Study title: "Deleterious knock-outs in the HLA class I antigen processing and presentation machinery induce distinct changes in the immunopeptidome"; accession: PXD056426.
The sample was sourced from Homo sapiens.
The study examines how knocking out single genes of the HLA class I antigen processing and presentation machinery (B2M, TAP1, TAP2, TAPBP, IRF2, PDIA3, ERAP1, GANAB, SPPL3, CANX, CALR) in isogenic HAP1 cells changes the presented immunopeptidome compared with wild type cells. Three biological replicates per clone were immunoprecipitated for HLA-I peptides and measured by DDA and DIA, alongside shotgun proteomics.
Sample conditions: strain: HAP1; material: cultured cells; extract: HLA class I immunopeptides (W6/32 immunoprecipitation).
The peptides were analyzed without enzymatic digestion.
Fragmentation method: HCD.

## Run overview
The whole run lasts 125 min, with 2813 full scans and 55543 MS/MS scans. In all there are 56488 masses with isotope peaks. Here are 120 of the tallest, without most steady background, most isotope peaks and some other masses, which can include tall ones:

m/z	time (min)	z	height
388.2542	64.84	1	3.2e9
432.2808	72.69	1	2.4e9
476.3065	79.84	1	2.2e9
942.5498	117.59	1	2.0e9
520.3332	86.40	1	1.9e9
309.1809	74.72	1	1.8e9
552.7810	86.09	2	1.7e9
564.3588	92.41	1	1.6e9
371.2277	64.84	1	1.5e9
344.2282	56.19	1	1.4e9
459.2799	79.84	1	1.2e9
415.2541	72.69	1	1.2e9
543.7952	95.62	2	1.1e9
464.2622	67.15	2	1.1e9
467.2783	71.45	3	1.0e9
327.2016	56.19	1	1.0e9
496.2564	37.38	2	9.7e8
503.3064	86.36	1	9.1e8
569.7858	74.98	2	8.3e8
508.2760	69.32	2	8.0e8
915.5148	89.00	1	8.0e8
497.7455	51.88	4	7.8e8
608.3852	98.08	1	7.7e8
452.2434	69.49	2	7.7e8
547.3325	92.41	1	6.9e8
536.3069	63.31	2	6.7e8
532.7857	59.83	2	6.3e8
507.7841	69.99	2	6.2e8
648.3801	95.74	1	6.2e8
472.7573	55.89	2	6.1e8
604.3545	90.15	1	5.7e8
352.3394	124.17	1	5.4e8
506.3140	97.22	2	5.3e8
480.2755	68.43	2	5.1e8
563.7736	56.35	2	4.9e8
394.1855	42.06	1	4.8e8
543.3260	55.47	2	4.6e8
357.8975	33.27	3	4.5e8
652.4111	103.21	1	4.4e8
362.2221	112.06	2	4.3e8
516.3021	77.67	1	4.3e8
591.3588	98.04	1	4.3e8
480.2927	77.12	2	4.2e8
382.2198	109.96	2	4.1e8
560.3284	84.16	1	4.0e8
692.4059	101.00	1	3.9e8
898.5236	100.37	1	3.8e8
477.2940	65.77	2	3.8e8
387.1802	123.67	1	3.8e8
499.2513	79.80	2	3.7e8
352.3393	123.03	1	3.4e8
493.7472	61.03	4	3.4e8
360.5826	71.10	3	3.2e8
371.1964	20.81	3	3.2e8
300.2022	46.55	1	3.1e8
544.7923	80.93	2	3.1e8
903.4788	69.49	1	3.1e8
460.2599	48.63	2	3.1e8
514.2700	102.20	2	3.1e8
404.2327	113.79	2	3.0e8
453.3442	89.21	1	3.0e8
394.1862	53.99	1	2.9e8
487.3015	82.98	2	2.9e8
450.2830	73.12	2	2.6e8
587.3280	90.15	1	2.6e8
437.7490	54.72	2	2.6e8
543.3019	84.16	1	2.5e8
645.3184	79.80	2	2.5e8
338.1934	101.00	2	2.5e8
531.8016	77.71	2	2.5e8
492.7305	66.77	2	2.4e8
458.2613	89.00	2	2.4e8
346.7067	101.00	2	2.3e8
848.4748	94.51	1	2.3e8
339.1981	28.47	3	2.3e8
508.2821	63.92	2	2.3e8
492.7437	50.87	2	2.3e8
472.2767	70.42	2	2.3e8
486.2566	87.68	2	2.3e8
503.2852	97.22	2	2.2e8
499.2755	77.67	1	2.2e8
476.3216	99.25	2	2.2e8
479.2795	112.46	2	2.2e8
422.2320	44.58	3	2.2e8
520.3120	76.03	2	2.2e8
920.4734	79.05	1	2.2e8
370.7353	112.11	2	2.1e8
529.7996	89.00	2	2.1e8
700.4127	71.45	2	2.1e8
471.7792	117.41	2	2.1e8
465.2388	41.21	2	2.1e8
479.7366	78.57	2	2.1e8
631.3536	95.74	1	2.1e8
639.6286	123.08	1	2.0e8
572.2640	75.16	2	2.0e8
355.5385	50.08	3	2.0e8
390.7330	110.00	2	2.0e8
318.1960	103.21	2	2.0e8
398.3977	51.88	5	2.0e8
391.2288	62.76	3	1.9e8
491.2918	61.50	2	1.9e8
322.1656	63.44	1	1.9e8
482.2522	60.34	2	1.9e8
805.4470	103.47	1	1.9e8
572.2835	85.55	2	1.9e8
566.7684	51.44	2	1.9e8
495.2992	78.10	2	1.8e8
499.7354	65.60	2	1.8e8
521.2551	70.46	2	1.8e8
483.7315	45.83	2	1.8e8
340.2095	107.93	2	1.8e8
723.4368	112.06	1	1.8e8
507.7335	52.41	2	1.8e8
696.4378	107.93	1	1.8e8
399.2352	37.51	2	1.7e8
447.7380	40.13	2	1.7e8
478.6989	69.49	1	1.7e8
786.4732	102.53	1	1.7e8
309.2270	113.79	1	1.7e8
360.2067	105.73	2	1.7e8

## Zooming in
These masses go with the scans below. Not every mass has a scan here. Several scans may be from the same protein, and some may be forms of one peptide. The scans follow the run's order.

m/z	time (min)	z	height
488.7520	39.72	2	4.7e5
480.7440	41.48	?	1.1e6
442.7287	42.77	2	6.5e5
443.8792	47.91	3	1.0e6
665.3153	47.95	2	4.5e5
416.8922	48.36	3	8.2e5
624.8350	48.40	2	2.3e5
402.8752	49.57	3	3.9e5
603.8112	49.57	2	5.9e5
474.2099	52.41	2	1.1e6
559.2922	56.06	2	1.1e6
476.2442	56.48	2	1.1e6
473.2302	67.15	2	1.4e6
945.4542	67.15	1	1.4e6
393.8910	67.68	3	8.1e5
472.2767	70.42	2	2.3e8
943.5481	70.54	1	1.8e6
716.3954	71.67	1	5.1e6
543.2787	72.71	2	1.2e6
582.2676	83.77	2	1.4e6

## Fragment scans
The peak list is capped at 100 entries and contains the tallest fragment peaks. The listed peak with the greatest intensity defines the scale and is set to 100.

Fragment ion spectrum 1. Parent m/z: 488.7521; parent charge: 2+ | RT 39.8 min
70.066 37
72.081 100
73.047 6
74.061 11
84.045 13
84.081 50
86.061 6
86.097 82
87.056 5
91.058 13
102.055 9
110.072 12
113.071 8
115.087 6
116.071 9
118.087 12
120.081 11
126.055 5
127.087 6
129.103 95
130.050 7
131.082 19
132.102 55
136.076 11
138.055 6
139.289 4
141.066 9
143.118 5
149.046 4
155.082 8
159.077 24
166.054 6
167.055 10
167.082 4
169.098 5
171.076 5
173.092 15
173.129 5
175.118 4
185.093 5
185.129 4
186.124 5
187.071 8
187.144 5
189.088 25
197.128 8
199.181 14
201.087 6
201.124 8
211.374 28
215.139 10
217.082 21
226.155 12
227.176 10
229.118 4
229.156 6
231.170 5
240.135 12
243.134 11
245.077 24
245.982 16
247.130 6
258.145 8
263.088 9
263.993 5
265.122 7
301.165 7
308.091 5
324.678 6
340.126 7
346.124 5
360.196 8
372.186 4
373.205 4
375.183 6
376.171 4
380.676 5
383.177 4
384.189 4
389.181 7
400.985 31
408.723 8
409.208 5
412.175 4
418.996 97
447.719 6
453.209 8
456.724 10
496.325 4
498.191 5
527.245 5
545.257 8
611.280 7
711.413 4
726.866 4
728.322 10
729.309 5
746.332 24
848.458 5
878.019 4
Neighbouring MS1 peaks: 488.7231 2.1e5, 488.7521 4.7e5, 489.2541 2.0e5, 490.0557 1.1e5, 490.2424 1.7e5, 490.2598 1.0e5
Fragment matches: 132.102 y1; 231.170 y2; 217.082 b2; 346.124 b3; 545.257 b5; 746.332 b7; 527.245 b5-H2O; 728.322 b7-H2O; 729.309 b7-NH3; 189.088 a2; 372.186 internal-ASNV; 72.081 V immonium; 84.045 E-H2O immonium; 84.081 K-NH3 immonium; 86.097 L/I immonium; 87.056 N immonium; 102.055 E immonium
Top candidate: SEEKASNVL
Est. probability: 0.95

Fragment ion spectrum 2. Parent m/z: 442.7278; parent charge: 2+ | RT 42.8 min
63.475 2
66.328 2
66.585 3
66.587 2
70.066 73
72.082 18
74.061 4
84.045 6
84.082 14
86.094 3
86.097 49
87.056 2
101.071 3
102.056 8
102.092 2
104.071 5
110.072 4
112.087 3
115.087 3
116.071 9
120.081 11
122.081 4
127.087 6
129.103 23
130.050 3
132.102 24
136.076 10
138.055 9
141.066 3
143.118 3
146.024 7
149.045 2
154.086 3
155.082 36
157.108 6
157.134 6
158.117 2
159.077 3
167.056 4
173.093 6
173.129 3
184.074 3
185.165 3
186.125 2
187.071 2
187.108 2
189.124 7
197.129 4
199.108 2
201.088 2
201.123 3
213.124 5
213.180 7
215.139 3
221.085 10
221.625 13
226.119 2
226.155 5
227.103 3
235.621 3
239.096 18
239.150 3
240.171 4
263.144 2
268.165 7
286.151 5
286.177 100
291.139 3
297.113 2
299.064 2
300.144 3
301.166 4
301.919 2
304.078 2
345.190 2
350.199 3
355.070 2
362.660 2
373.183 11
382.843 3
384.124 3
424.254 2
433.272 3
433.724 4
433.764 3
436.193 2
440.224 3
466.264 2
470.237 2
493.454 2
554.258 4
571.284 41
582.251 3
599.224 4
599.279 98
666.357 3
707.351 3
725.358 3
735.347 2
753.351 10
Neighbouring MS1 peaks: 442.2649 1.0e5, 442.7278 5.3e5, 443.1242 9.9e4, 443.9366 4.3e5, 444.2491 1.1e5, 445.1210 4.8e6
Fragment matches: 132.102 y1; 189.124 y2; 286.177 y3; 286.151 b2; 373.183 b3; 470.237 b4; 235.621 b4++; 599.279 b5; 300.144 b5++; 753.351 b7; 268.165 y3-H2O; 582.251 b5-NH3; 291.139 b5-H2O++; 735.347 b7-H2O; 345.190 a3; 571.284 a5; 725.358 a7; 433.724 prec-H2O++; 127.087 internal-PG-CO; 155.082 internal-PG; 199.108 internal-PE-CO; 227.103 internal-PE; 70.066 P immonium; 84.045 E-H2O immonium; 86.097 L/I immonium; 102.056 E immonium; 112.087 R-NH3 immonium
Top candidate: RESPEPGL
Est. probability: 0.98

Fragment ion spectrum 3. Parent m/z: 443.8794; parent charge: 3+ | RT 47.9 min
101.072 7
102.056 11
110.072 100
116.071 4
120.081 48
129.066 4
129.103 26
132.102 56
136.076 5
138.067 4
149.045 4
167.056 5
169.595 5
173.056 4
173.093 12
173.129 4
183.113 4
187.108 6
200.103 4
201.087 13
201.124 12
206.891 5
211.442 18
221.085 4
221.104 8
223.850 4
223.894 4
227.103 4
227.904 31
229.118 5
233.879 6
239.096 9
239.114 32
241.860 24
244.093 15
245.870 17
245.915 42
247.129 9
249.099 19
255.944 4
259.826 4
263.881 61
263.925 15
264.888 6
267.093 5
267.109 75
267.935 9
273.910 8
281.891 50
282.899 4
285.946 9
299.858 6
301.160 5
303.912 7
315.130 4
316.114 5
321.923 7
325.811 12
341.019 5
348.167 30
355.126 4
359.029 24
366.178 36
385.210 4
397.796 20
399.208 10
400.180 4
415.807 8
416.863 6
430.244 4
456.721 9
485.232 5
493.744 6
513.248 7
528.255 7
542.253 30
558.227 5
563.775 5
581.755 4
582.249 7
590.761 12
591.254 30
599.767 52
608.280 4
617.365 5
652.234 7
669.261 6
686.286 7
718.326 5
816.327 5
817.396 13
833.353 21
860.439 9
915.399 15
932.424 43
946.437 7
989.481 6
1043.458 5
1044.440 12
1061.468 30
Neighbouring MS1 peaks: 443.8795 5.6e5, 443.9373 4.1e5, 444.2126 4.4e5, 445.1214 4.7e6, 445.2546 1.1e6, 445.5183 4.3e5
Fragment matches: 132.102 y1; 247.129 y2; 267.109 b2; 366.178 b3; 513.248 b4; 399.208 b6++; 456.721 b7++; 485.232 b8++; 542.253 b9++; 599.767 b10++; 229.118 y2-H2O; 400.180 y4-H2O; 946.437 y8-H2O; 249.099 b2-H2O; 348.167 b3-H2O; 590.761 b10-H2O++; 591.254 b10-NH3++; 239.114 a2; 173.056 internal-DG; 101.072 Q immonium; 102.056 E immonium; 110.072 H immonium; 120.081 F immonium
Top candidate: HEVFQRDGNDL
Est. probability: 0.99

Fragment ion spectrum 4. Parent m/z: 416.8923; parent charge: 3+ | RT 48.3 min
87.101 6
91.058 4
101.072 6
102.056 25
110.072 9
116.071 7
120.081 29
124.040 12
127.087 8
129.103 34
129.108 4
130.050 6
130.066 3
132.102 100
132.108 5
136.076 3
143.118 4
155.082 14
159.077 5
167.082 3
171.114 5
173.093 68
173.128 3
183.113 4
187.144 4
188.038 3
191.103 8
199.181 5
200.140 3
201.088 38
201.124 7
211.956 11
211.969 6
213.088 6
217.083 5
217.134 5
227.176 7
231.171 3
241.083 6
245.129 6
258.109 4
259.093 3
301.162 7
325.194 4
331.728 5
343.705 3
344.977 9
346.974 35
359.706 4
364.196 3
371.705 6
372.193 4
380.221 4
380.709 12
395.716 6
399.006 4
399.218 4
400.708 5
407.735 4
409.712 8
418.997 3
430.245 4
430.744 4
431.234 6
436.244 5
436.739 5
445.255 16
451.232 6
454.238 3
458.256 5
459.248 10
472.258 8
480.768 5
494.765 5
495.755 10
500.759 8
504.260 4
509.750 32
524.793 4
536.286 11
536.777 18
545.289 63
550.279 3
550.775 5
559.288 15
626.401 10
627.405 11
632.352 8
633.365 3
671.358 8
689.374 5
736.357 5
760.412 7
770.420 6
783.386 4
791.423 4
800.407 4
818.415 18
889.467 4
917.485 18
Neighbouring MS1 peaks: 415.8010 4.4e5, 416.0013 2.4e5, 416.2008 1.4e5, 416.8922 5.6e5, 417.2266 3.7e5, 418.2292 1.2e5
Fragment matches: 132.102 y1; 231.171 y2; 524.793 y8++; 201.088 b2; 504.260 b4; 632.352 b5; 760.412 b6; 380.709 b6++; 889.467 b7; 509.750 b8++; 559.288 b9++; 371.705 b6-H2O++; 372.193 b6-NH3++; 550.279 b9-H2O++; 550.775 b9-NH3++; 173.093 a2; 101.072 Q immonium; 102.056 E immonium; 120.081 F immonium
Top candidate: AEFRKQEEVL
Est. probability: 0.99

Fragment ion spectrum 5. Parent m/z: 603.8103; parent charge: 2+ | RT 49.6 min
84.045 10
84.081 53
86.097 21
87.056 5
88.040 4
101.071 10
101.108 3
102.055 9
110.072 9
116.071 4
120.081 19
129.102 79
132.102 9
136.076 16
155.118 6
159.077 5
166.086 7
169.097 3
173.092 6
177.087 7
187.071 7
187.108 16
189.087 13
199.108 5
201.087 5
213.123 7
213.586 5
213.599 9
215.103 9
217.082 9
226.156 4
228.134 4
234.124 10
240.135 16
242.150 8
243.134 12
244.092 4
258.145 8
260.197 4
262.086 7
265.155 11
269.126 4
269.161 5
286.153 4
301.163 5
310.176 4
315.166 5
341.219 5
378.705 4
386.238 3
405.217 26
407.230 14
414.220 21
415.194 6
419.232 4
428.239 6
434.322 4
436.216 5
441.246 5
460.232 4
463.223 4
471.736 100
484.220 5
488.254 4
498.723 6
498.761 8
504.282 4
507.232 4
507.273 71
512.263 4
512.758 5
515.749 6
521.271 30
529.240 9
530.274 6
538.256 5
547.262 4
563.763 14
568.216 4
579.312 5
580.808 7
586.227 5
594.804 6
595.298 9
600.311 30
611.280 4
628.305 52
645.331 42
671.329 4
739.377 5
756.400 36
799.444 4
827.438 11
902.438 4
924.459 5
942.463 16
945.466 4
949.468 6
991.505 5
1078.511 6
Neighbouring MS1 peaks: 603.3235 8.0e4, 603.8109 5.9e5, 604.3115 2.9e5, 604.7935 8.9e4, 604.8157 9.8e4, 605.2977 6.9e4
Fragment matches: 166.086 y1; 265.155 y2; 579.312 y5; 286.153 b2; 415.194 b3; 529.240 b4; 628.305 b5; 756.400 b6; 378.705 b6++; 827.438 b7; 414.220 b7++; 942.463 b8; 471.736 b8++; 521.271 b9++; 269.126 b2-NH3; 611.280 b5-NH3; 739.377 b6-NH3; 405.217 b7-H2O++; 924.459 b8-H2O; 463.223 b8-NH3++; 512.263 b9-H2O++; 512.758 b9-NH3++; 600.311 a5; 799.444 a7; 594.804 prec-H2O++; 595.298 prec-NH3++; 315.166 internal-KAD; 84.045 E-H2O immonium; 84.081 K-NH3 immonium; 87.056 N immonium; 88.040 D immonium; 101.108 K immonium; 102.055 E immonium; 120.081 F immonium
Top candidate: REENVKADVF
Est. probability: 0.99

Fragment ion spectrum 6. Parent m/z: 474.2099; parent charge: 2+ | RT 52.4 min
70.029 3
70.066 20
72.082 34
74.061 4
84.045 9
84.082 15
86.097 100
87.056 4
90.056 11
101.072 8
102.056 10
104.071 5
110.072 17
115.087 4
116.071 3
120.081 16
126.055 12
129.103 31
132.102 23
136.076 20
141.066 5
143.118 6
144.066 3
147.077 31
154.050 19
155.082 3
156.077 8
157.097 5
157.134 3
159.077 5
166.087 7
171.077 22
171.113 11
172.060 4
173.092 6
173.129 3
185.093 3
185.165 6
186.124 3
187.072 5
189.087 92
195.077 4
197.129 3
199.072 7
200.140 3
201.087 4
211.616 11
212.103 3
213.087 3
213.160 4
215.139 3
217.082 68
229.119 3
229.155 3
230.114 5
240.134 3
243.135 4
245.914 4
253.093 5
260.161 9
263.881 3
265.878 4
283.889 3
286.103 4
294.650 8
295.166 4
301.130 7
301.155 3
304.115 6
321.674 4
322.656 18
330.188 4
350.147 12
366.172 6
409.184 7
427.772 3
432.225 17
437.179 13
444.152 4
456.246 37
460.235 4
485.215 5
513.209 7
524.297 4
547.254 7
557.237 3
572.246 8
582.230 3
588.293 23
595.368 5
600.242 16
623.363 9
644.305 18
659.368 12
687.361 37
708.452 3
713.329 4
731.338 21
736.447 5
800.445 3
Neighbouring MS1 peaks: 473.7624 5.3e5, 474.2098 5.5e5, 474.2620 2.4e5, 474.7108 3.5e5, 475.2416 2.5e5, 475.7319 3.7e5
Fragment matches: 132.102 y1; 295.166 y2; 432.225 y3; 547.254 y4; 644.305 y5; 322.656 y5++; 731.338 y6; 366.172 y6++; 217.082 b2; 304.115 b3; 713.329 y6-H2O; 199.072 b2-H2O; 286.103 b3-H2O; 189.087 a2; 157.097 internal-SP-CO; 185.093 internal-SP; 213.087 internal-PD; 253.093 internal-DH; 301.130 internal-HY; 350.147 internal-PDH; 437.179 internal-SPDH; 513.209 internal-PDHY; 70.066 P immonium; 84.045 E-H2O immonium; 86.097 L/I immonium; 102.056 E immonium; 110.072 H immonium; 136.076 Y immonium
Top candidate: SESPDHYL
Est. probability: 0.99

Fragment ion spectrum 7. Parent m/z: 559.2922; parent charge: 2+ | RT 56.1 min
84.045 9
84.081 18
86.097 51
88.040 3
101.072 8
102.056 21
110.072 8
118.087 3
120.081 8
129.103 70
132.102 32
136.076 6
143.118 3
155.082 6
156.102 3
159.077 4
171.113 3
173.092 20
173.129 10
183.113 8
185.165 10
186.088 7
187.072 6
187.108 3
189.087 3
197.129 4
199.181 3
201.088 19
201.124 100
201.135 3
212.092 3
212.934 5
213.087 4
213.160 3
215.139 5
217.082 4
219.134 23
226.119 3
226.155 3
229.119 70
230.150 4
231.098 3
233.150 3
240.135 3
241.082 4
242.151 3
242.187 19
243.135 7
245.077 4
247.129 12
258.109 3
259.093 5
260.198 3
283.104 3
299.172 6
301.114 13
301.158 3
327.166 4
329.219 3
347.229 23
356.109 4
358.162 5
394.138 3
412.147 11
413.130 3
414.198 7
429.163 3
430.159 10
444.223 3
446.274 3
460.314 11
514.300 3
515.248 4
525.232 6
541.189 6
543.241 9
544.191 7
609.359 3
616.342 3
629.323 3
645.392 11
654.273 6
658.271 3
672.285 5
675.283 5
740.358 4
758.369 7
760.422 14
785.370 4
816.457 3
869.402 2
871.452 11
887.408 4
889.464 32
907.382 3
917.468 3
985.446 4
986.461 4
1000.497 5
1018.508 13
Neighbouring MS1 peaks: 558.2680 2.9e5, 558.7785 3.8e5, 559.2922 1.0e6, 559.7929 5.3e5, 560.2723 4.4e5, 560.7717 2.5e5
Fragment matches: 132.102 y1; 219.134 y2; 347.229 y3; 460.314 y4; 645.392 y6; 760.422 y7; 889.464 y8; 1018.508 y9; 229.119 b2; 358.162 b3; 658.271 b6; 329.219 y3-H2O; 871.452 y8-H2O; 1000.497 y9-H2O; 201.124 a2; 186.088 internal-GQ; 217.082 internal-ED-CO; 231.098 internal-EE-CO; 241.082 internal-EE-H2O; 242.151 internal-QL; 242.187 internal-LK; 245.077 internal-ED; 259.093 internal-EE; 299.172 internal-GQL; 301.114 internal-DGQ; 414.198 internal-DGQL; 430.159 internal-EDGQ; 84.045 E-H2O immonium; 84.081 K-NH3 immonium; 86.097 L/I immonium; 88.040 D immonium; 101.072 Q immonium; 102.056 E immonium
Top candidate: VEEDGQLKSL
Est. probability: 0.99

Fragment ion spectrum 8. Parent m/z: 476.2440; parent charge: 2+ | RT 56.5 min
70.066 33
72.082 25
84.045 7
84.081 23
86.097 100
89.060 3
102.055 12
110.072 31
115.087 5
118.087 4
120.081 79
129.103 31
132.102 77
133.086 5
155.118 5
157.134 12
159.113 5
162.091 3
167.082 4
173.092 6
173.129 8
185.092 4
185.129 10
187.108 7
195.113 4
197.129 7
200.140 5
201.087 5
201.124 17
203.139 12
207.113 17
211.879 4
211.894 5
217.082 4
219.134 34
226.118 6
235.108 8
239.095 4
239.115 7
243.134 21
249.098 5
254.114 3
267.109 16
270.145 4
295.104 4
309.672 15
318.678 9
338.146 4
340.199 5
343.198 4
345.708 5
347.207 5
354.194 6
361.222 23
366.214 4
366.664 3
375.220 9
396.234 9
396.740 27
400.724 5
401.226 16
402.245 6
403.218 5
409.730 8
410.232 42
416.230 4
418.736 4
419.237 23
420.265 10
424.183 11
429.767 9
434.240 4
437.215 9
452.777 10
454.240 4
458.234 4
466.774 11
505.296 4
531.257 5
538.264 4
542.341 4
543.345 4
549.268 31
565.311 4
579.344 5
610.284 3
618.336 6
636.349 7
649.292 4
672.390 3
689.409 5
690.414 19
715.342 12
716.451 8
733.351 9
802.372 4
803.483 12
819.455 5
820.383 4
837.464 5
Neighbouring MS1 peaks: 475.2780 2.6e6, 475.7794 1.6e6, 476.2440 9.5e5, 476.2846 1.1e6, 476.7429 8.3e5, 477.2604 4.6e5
Fragment matches: 132.102 y1; 219.134 y2; 403.218 y4; 200.140 b2; 347.207 b3; 434.240 b4; 549.268 b5; 733.351 b7; 820.383 b8; 201.124 y2-H2O; 416.230 b4-H2O; 531.257 b5-H2O; 715.342 b7-H2O; 802.372 b8-H2O; 70.066 P immonium; 84.081 K-NH3 immonium; 86.097 L/I immonium; 120.081 F immonium
Top candidate: KAFSDPSSL
Est. probability: 0.99

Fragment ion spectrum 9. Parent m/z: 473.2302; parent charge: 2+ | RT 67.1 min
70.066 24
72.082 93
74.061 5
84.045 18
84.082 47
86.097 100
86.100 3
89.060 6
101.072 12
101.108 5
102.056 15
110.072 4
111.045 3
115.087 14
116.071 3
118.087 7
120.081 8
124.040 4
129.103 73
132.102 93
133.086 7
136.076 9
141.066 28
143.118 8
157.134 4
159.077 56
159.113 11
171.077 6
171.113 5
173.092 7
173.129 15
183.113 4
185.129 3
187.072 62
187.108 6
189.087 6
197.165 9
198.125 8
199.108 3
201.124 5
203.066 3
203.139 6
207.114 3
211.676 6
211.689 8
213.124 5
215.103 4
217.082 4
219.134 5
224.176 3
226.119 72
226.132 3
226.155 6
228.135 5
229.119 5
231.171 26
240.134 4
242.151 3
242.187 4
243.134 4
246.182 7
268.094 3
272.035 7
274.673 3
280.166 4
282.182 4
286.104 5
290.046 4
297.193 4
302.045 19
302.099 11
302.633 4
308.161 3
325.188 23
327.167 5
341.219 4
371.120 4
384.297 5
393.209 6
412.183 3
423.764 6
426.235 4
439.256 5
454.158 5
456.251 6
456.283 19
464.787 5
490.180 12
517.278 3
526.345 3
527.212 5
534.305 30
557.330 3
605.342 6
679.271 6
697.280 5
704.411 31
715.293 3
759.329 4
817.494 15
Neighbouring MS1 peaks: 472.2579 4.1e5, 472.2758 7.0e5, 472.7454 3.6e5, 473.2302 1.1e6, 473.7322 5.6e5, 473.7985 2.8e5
Fragment matches: 132.102 y1; 231.171 y2; 456.283 y4; 557.330 y5; 187.072 b2; 302.099 b3; 490.180 b5; 715.293 b7; 341.219 y3-H2O; 439.256 y4-NH3; 371.120 b4-H2O; 697.280 b7-H2O; 159.077 a2; 171.077 internal-ST-H2O; 171.113 internal-TP-CO; 189.087 internal-ST; 198.125 internal-PQ-CO; 199.108 internal-TP; 203.066 internal-DS; 226.119 internal-PQ; 228.135 internal-QV; 325.188 internal-PQV; 327.167 internal-TPQ; 426.235 internal-TPQV; 70.066 P immonium; 72.082 V immonium; 74.061 T immonium; 84.045 E-H2O immonium; 86.097 L/I immonium; 101.072 Q immonium; 102.056 E immonium
Top candidate: GEDSTPQVL
Est. probability: 0.99

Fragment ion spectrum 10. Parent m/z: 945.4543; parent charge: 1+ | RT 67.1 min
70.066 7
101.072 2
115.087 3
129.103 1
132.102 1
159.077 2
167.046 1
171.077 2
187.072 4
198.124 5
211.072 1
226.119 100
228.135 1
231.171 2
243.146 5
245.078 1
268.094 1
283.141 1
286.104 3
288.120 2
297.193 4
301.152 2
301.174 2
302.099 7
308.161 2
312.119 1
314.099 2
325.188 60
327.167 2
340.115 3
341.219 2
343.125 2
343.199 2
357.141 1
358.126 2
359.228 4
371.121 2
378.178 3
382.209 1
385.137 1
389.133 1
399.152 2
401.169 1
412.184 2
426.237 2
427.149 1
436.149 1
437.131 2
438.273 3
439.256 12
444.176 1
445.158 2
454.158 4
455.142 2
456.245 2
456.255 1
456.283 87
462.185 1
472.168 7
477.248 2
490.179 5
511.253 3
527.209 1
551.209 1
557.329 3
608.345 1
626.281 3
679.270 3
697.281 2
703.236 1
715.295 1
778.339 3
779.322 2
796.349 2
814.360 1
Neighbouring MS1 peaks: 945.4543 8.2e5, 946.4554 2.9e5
The same neutral mass as scan 9, in a different charge state and at about the same time. Shared peaks include scan 9's b2, b3, b5, b7, y1, y2, y4 and y5.
Fragment matches: 132.102 y1; 231.171 y2; 359.228 y3; 456.283 y4; 557.329 y5; 187.072 b2; 302.099 b3; 389.133 b4; 490.179 b5; 715.295 b7; 814.360 b8; 341.219 y3-H2O; 438.273 y4-H2O; 439.256 y4-NH3; 371.121 b4-H2O; 472.168 b5-H2O; 697.281 b7-H2O; 796.349 b8-H2O; 159.077 a2; 462.185 a5; 325.188 internal-PQV; 327.167 internal-TPQ; 401.169 internal-DSTP; 426.237 internal-TPQV; 70.066 P immonium; 101.072 Q immonium
Top candidate: GEDSTPQVL
Est. probability: 0.99

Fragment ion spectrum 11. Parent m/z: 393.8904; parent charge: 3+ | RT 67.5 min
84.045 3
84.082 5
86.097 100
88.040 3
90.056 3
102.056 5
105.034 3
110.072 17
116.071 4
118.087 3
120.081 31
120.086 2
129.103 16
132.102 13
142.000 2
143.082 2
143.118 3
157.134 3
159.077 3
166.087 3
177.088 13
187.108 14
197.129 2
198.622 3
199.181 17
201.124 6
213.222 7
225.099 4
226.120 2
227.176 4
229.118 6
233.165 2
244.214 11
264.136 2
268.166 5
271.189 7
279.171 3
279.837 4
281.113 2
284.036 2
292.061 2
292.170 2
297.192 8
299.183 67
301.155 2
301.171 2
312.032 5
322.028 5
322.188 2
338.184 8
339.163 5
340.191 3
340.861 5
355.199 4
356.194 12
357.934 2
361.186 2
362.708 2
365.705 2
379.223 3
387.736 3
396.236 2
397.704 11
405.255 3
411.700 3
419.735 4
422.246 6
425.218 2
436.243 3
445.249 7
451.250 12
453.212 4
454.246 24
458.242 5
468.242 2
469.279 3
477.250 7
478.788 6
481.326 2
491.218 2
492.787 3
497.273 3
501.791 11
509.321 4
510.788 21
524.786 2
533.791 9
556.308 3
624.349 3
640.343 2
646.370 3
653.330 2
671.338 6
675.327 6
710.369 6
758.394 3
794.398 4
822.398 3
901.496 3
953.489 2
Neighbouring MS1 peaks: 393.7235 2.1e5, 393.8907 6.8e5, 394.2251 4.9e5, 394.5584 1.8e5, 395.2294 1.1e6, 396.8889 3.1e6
Fragment matches: 132.102 y1; 356.194 y3; 469.279 y4; 556.308 y5; 671.338 y6; 299.183 b3; 396.236 b4; 198.622 b4++; 509.321 b5; 624.349 b6; 524.786 b10++; 201.124 y2-H2O; 338.184 y3-H2O; 653.330 y6-H2O; 271.189 a3; 481.326 a5; 425.218 internal-SIHS; 453.212 internal-DSIH; 86.097 L/I immonium; 88.040 D immonium; 110.072 H immonium
Top candidate: RAAPLDSIHSL
Est. probability: 0.90

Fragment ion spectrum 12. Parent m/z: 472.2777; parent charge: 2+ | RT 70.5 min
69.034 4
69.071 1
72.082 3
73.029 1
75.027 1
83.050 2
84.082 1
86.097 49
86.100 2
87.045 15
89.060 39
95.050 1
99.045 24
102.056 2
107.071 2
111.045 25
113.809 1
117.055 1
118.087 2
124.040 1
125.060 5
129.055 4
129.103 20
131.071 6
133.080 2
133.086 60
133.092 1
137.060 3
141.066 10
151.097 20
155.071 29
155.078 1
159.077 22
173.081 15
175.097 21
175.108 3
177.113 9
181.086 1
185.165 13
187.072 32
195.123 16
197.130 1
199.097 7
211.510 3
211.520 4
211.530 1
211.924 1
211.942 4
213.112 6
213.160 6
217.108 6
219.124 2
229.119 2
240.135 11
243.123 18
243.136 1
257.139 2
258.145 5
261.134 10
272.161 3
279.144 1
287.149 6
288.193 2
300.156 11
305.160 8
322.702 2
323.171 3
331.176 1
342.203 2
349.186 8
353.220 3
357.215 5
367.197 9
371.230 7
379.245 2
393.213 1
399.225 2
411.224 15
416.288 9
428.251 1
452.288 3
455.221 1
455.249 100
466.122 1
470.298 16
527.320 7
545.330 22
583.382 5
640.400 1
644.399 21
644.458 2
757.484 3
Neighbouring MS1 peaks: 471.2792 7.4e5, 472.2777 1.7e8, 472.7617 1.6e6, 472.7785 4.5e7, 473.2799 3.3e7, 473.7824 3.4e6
Fragment matches: 118.087 y1; 175.108 y2; 288.193 y3; 416.288 y4; 545.330 y5; 644.399 y6; 322.702 y6++; 757.484 y7; 379.245 y7++; 187.072 b2; 300.156 b3; 399.225 b4; 527.320 y5-H2O; 159.077 a2; 272.161 a3; 371.230 a4; 342.203 internal-EIV; 357.215 internal-VEK; 428.251 internal-EKIG; 470.298 internal-IVEK; 72.082 V immonium; 84.082 K-NH3 immonium; 86.097 L/I immonium; 102.056 E immonium
Top candidate: GEIVEKIGV
Est. probability: 0.99

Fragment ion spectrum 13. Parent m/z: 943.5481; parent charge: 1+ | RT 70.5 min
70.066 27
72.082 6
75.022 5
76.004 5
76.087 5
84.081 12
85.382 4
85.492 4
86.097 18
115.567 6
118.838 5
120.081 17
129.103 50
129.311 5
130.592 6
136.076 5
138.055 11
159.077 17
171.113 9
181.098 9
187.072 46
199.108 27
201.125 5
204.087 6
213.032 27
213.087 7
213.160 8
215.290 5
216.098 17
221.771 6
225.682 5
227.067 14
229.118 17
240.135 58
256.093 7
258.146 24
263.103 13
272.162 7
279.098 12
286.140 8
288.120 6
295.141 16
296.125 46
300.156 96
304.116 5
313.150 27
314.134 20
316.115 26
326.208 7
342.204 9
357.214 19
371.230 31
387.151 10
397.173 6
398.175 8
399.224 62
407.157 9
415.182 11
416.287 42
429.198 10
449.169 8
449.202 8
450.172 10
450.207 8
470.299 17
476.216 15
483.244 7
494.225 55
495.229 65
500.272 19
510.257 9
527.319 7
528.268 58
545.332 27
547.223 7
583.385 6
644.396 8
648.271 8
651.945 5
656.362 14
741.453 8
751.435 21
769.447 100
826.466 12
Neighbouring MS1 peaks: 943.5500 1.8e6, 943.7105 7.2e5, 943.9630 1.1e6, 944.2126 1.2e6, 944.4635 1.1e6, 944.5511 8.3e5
The same neutral mass as scan 12, in a different charge state and at about the same time. Shared peaks include that scan's b2, b3, b4, y4, y5 and y6.
Fragment matches: 416.287 y4; 545.332 y5; 644.396 y6; 187.072 b2; 300.156 b3; 399.224 b4; 528.268 b5; 656.362 b6; 769.447 b7; 826.466 b8; 527.319 y5-H2O; 510.257 b5-H2O; 751.435 b7-H2O; 159.077 a2; 272.162 a3; 371.230 a4; 500.272 a5; 741.453 a7; 342.204 internal-EIV; 357.214 internal-VEK; 470.299 internal-IVEK; 72.082 V immonium; 84.081 K-NH3 immonium; 86.097 L/I immonium
Top candidate: GEIVEKIGV
Est. probability: 0.99

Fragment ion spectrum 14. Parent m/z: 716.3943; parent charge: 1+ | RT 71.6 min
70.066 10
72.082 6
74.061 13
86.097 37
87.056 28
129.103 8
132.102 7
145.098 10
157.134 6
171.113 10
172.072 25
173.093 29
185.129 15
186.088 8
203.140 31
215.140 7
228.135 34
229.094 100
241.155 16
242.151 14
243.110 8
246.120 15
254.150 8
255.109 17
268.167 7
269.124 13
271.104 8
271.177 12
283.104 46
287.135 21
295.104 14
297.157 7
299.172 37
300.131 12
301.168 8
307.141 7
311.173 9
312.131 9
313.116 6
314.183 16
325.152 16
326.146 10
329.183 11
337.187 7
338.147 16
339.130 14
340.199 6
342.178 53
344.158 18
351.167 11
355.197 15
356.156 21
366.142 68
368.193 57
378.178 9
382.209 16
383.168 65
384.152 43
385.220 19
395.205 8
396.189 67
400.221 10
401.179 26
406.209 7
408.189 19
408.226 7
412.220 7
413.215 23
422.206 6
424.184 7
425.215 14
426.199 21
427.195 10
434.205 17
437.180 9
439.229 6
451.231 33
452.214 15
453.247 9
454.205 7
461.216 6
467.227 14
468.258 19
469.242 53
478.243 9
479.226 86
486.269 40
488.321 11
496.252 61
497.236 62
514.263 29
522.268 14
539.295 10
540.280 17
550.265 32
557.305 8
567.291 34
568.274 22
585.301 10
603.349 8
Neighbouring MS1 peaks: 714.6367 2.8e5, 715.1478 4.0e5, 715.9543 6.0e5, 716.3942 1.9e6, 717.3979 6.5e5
Fragment matches: 132.102 y1; 203.140 y2; 173.093 b2; 287.135 b3; 344.158 b4; 401.179 b5; 514.263 b6; 585.301 b7; 185.129 y2-H2O; 326.146 b4-H2O; 383.168 b5-H2O; 384.152 b5-NH3; 496.252 b6-H2O; 497.236 b6-NH3; 567.291 b7-H2O; 568.274 b7-NH3; 74.061 a1; 145.098 a2; 486.269 a6; 557.305 a7; 228.135 internal-GGL; 229.094 internal-NGG; 242.151 internal-GLA; 243.110 internal-ANG; 299.172 internal-GGLA; 300.131 internal-ANGG; 342.178 internal-NGGL; 86.097 L/I immonium; 87.056 N immonium
Top candidate: TANGGLAL
Est. probability: 0.98

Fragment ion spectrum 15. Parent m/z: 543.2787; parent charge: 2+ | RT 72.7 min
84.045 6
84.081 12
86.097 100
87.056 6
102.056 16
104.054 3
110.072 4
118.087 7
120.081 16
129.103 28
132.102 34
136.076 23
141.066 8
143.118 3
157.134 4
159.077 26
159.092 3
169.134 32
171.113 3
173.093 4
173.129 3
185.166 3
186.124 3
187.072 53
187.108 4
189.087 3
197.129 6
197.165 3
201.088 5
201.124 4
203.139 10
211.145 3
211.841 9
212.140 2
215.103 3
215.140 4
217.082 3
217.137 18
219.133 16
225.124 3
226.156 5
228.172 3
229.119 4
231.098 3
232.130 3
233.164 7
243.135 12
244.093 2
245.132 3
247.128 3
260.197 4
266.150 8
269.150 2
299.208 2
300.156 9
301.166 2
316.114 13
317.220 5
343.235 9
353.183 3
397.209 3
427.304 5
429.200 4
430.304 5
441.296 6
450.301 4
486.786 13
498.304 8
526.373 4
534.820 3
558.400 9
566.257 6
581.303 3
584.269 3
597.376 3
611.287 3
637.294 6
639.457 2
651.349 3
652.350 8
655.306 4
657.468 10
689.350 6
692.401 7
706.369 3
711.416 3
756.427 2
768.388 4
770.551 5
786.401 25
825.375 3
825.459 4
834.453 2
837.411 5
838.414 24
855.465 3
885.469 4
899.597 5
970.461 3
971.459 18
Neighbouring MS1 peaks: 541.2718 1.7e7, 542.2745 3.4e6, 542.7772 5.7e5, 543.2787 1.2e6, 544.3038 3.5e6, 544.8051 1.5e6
Fragment matches: 132.102 y1; 203.139 y2; 689.350 y8; 786.401 y9; 187.072 b2; 300.156 b3; 397.209 b4; 768.388 y9-H2O; 159.077 a2; 266.150 internal-PPA; 353.183 internal-PPAS; 84.045 E-H2O immonium; 86.097 L/I immonium; 102.056 E immonium
Top candidate: GELPPASSGSAL
Est. probability: 0.90

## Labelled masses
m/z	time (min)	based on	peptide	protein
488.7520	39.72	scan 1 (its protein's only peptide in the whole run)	SEEKASNVL	PCNX4 (rests on one peptide)
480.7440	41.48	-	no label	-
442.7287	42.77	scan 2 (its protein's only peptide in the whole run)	RESPEPGL	TBC1D4 (rests on one peptide)
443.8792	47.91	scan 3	HEVFQRDGNDL	DNAJA2
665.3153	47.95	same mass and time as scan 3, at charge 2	HEVFQRDGNDL	DNAJA2
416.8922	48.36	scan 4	AEFRKQEEVL	DICER1
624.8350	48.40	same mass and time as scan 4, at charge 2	AEFRKQEEVL	DICER1
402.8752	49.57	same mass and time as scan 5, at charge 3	REENVKADVF	CAND1 (or a close relative)
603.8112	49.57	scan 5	REENVKADVF	CAND1 (or a close relative)
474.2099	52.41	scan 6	SESPDHYL	FASN
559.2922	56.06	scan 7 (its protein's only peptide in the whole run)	VEEDGQLKSL	DNAJB6 (rests on one peptide)
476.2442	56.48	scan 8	KAFSDPSSL	ZNF558
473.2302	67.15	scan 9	GEDSTPQVL	TUBGCP5
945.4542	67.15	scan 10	GEDSTPQVL	TUBGCP5
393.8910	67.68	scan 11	RAAPLDSIHSL	FASN
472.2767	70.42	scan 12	GEIVEKIGV	POLR3C
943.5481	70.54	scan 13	GEIVEKIGV	POLR3C
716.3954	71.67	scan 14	TANGGLAL	SLC1A5
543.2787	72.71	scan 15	GELPPASSGSAL	CAND1
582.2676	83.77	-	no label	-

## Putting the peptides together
- Scans 5 and 15: 2 peptides of Cullin-associated NEDD8-dissociated protein 1 (CAND1, Q86VP6). These scans cover residues 115-126 and 386-395 of its 1230 residues. 1 of the peptides could also come from a close relative.
- Scans 6 and 11: 2 peptides of Fatty acid synthase (FASN, P49327). These scans cover residues 868-875 and 2275-2285 of its 2511 residues.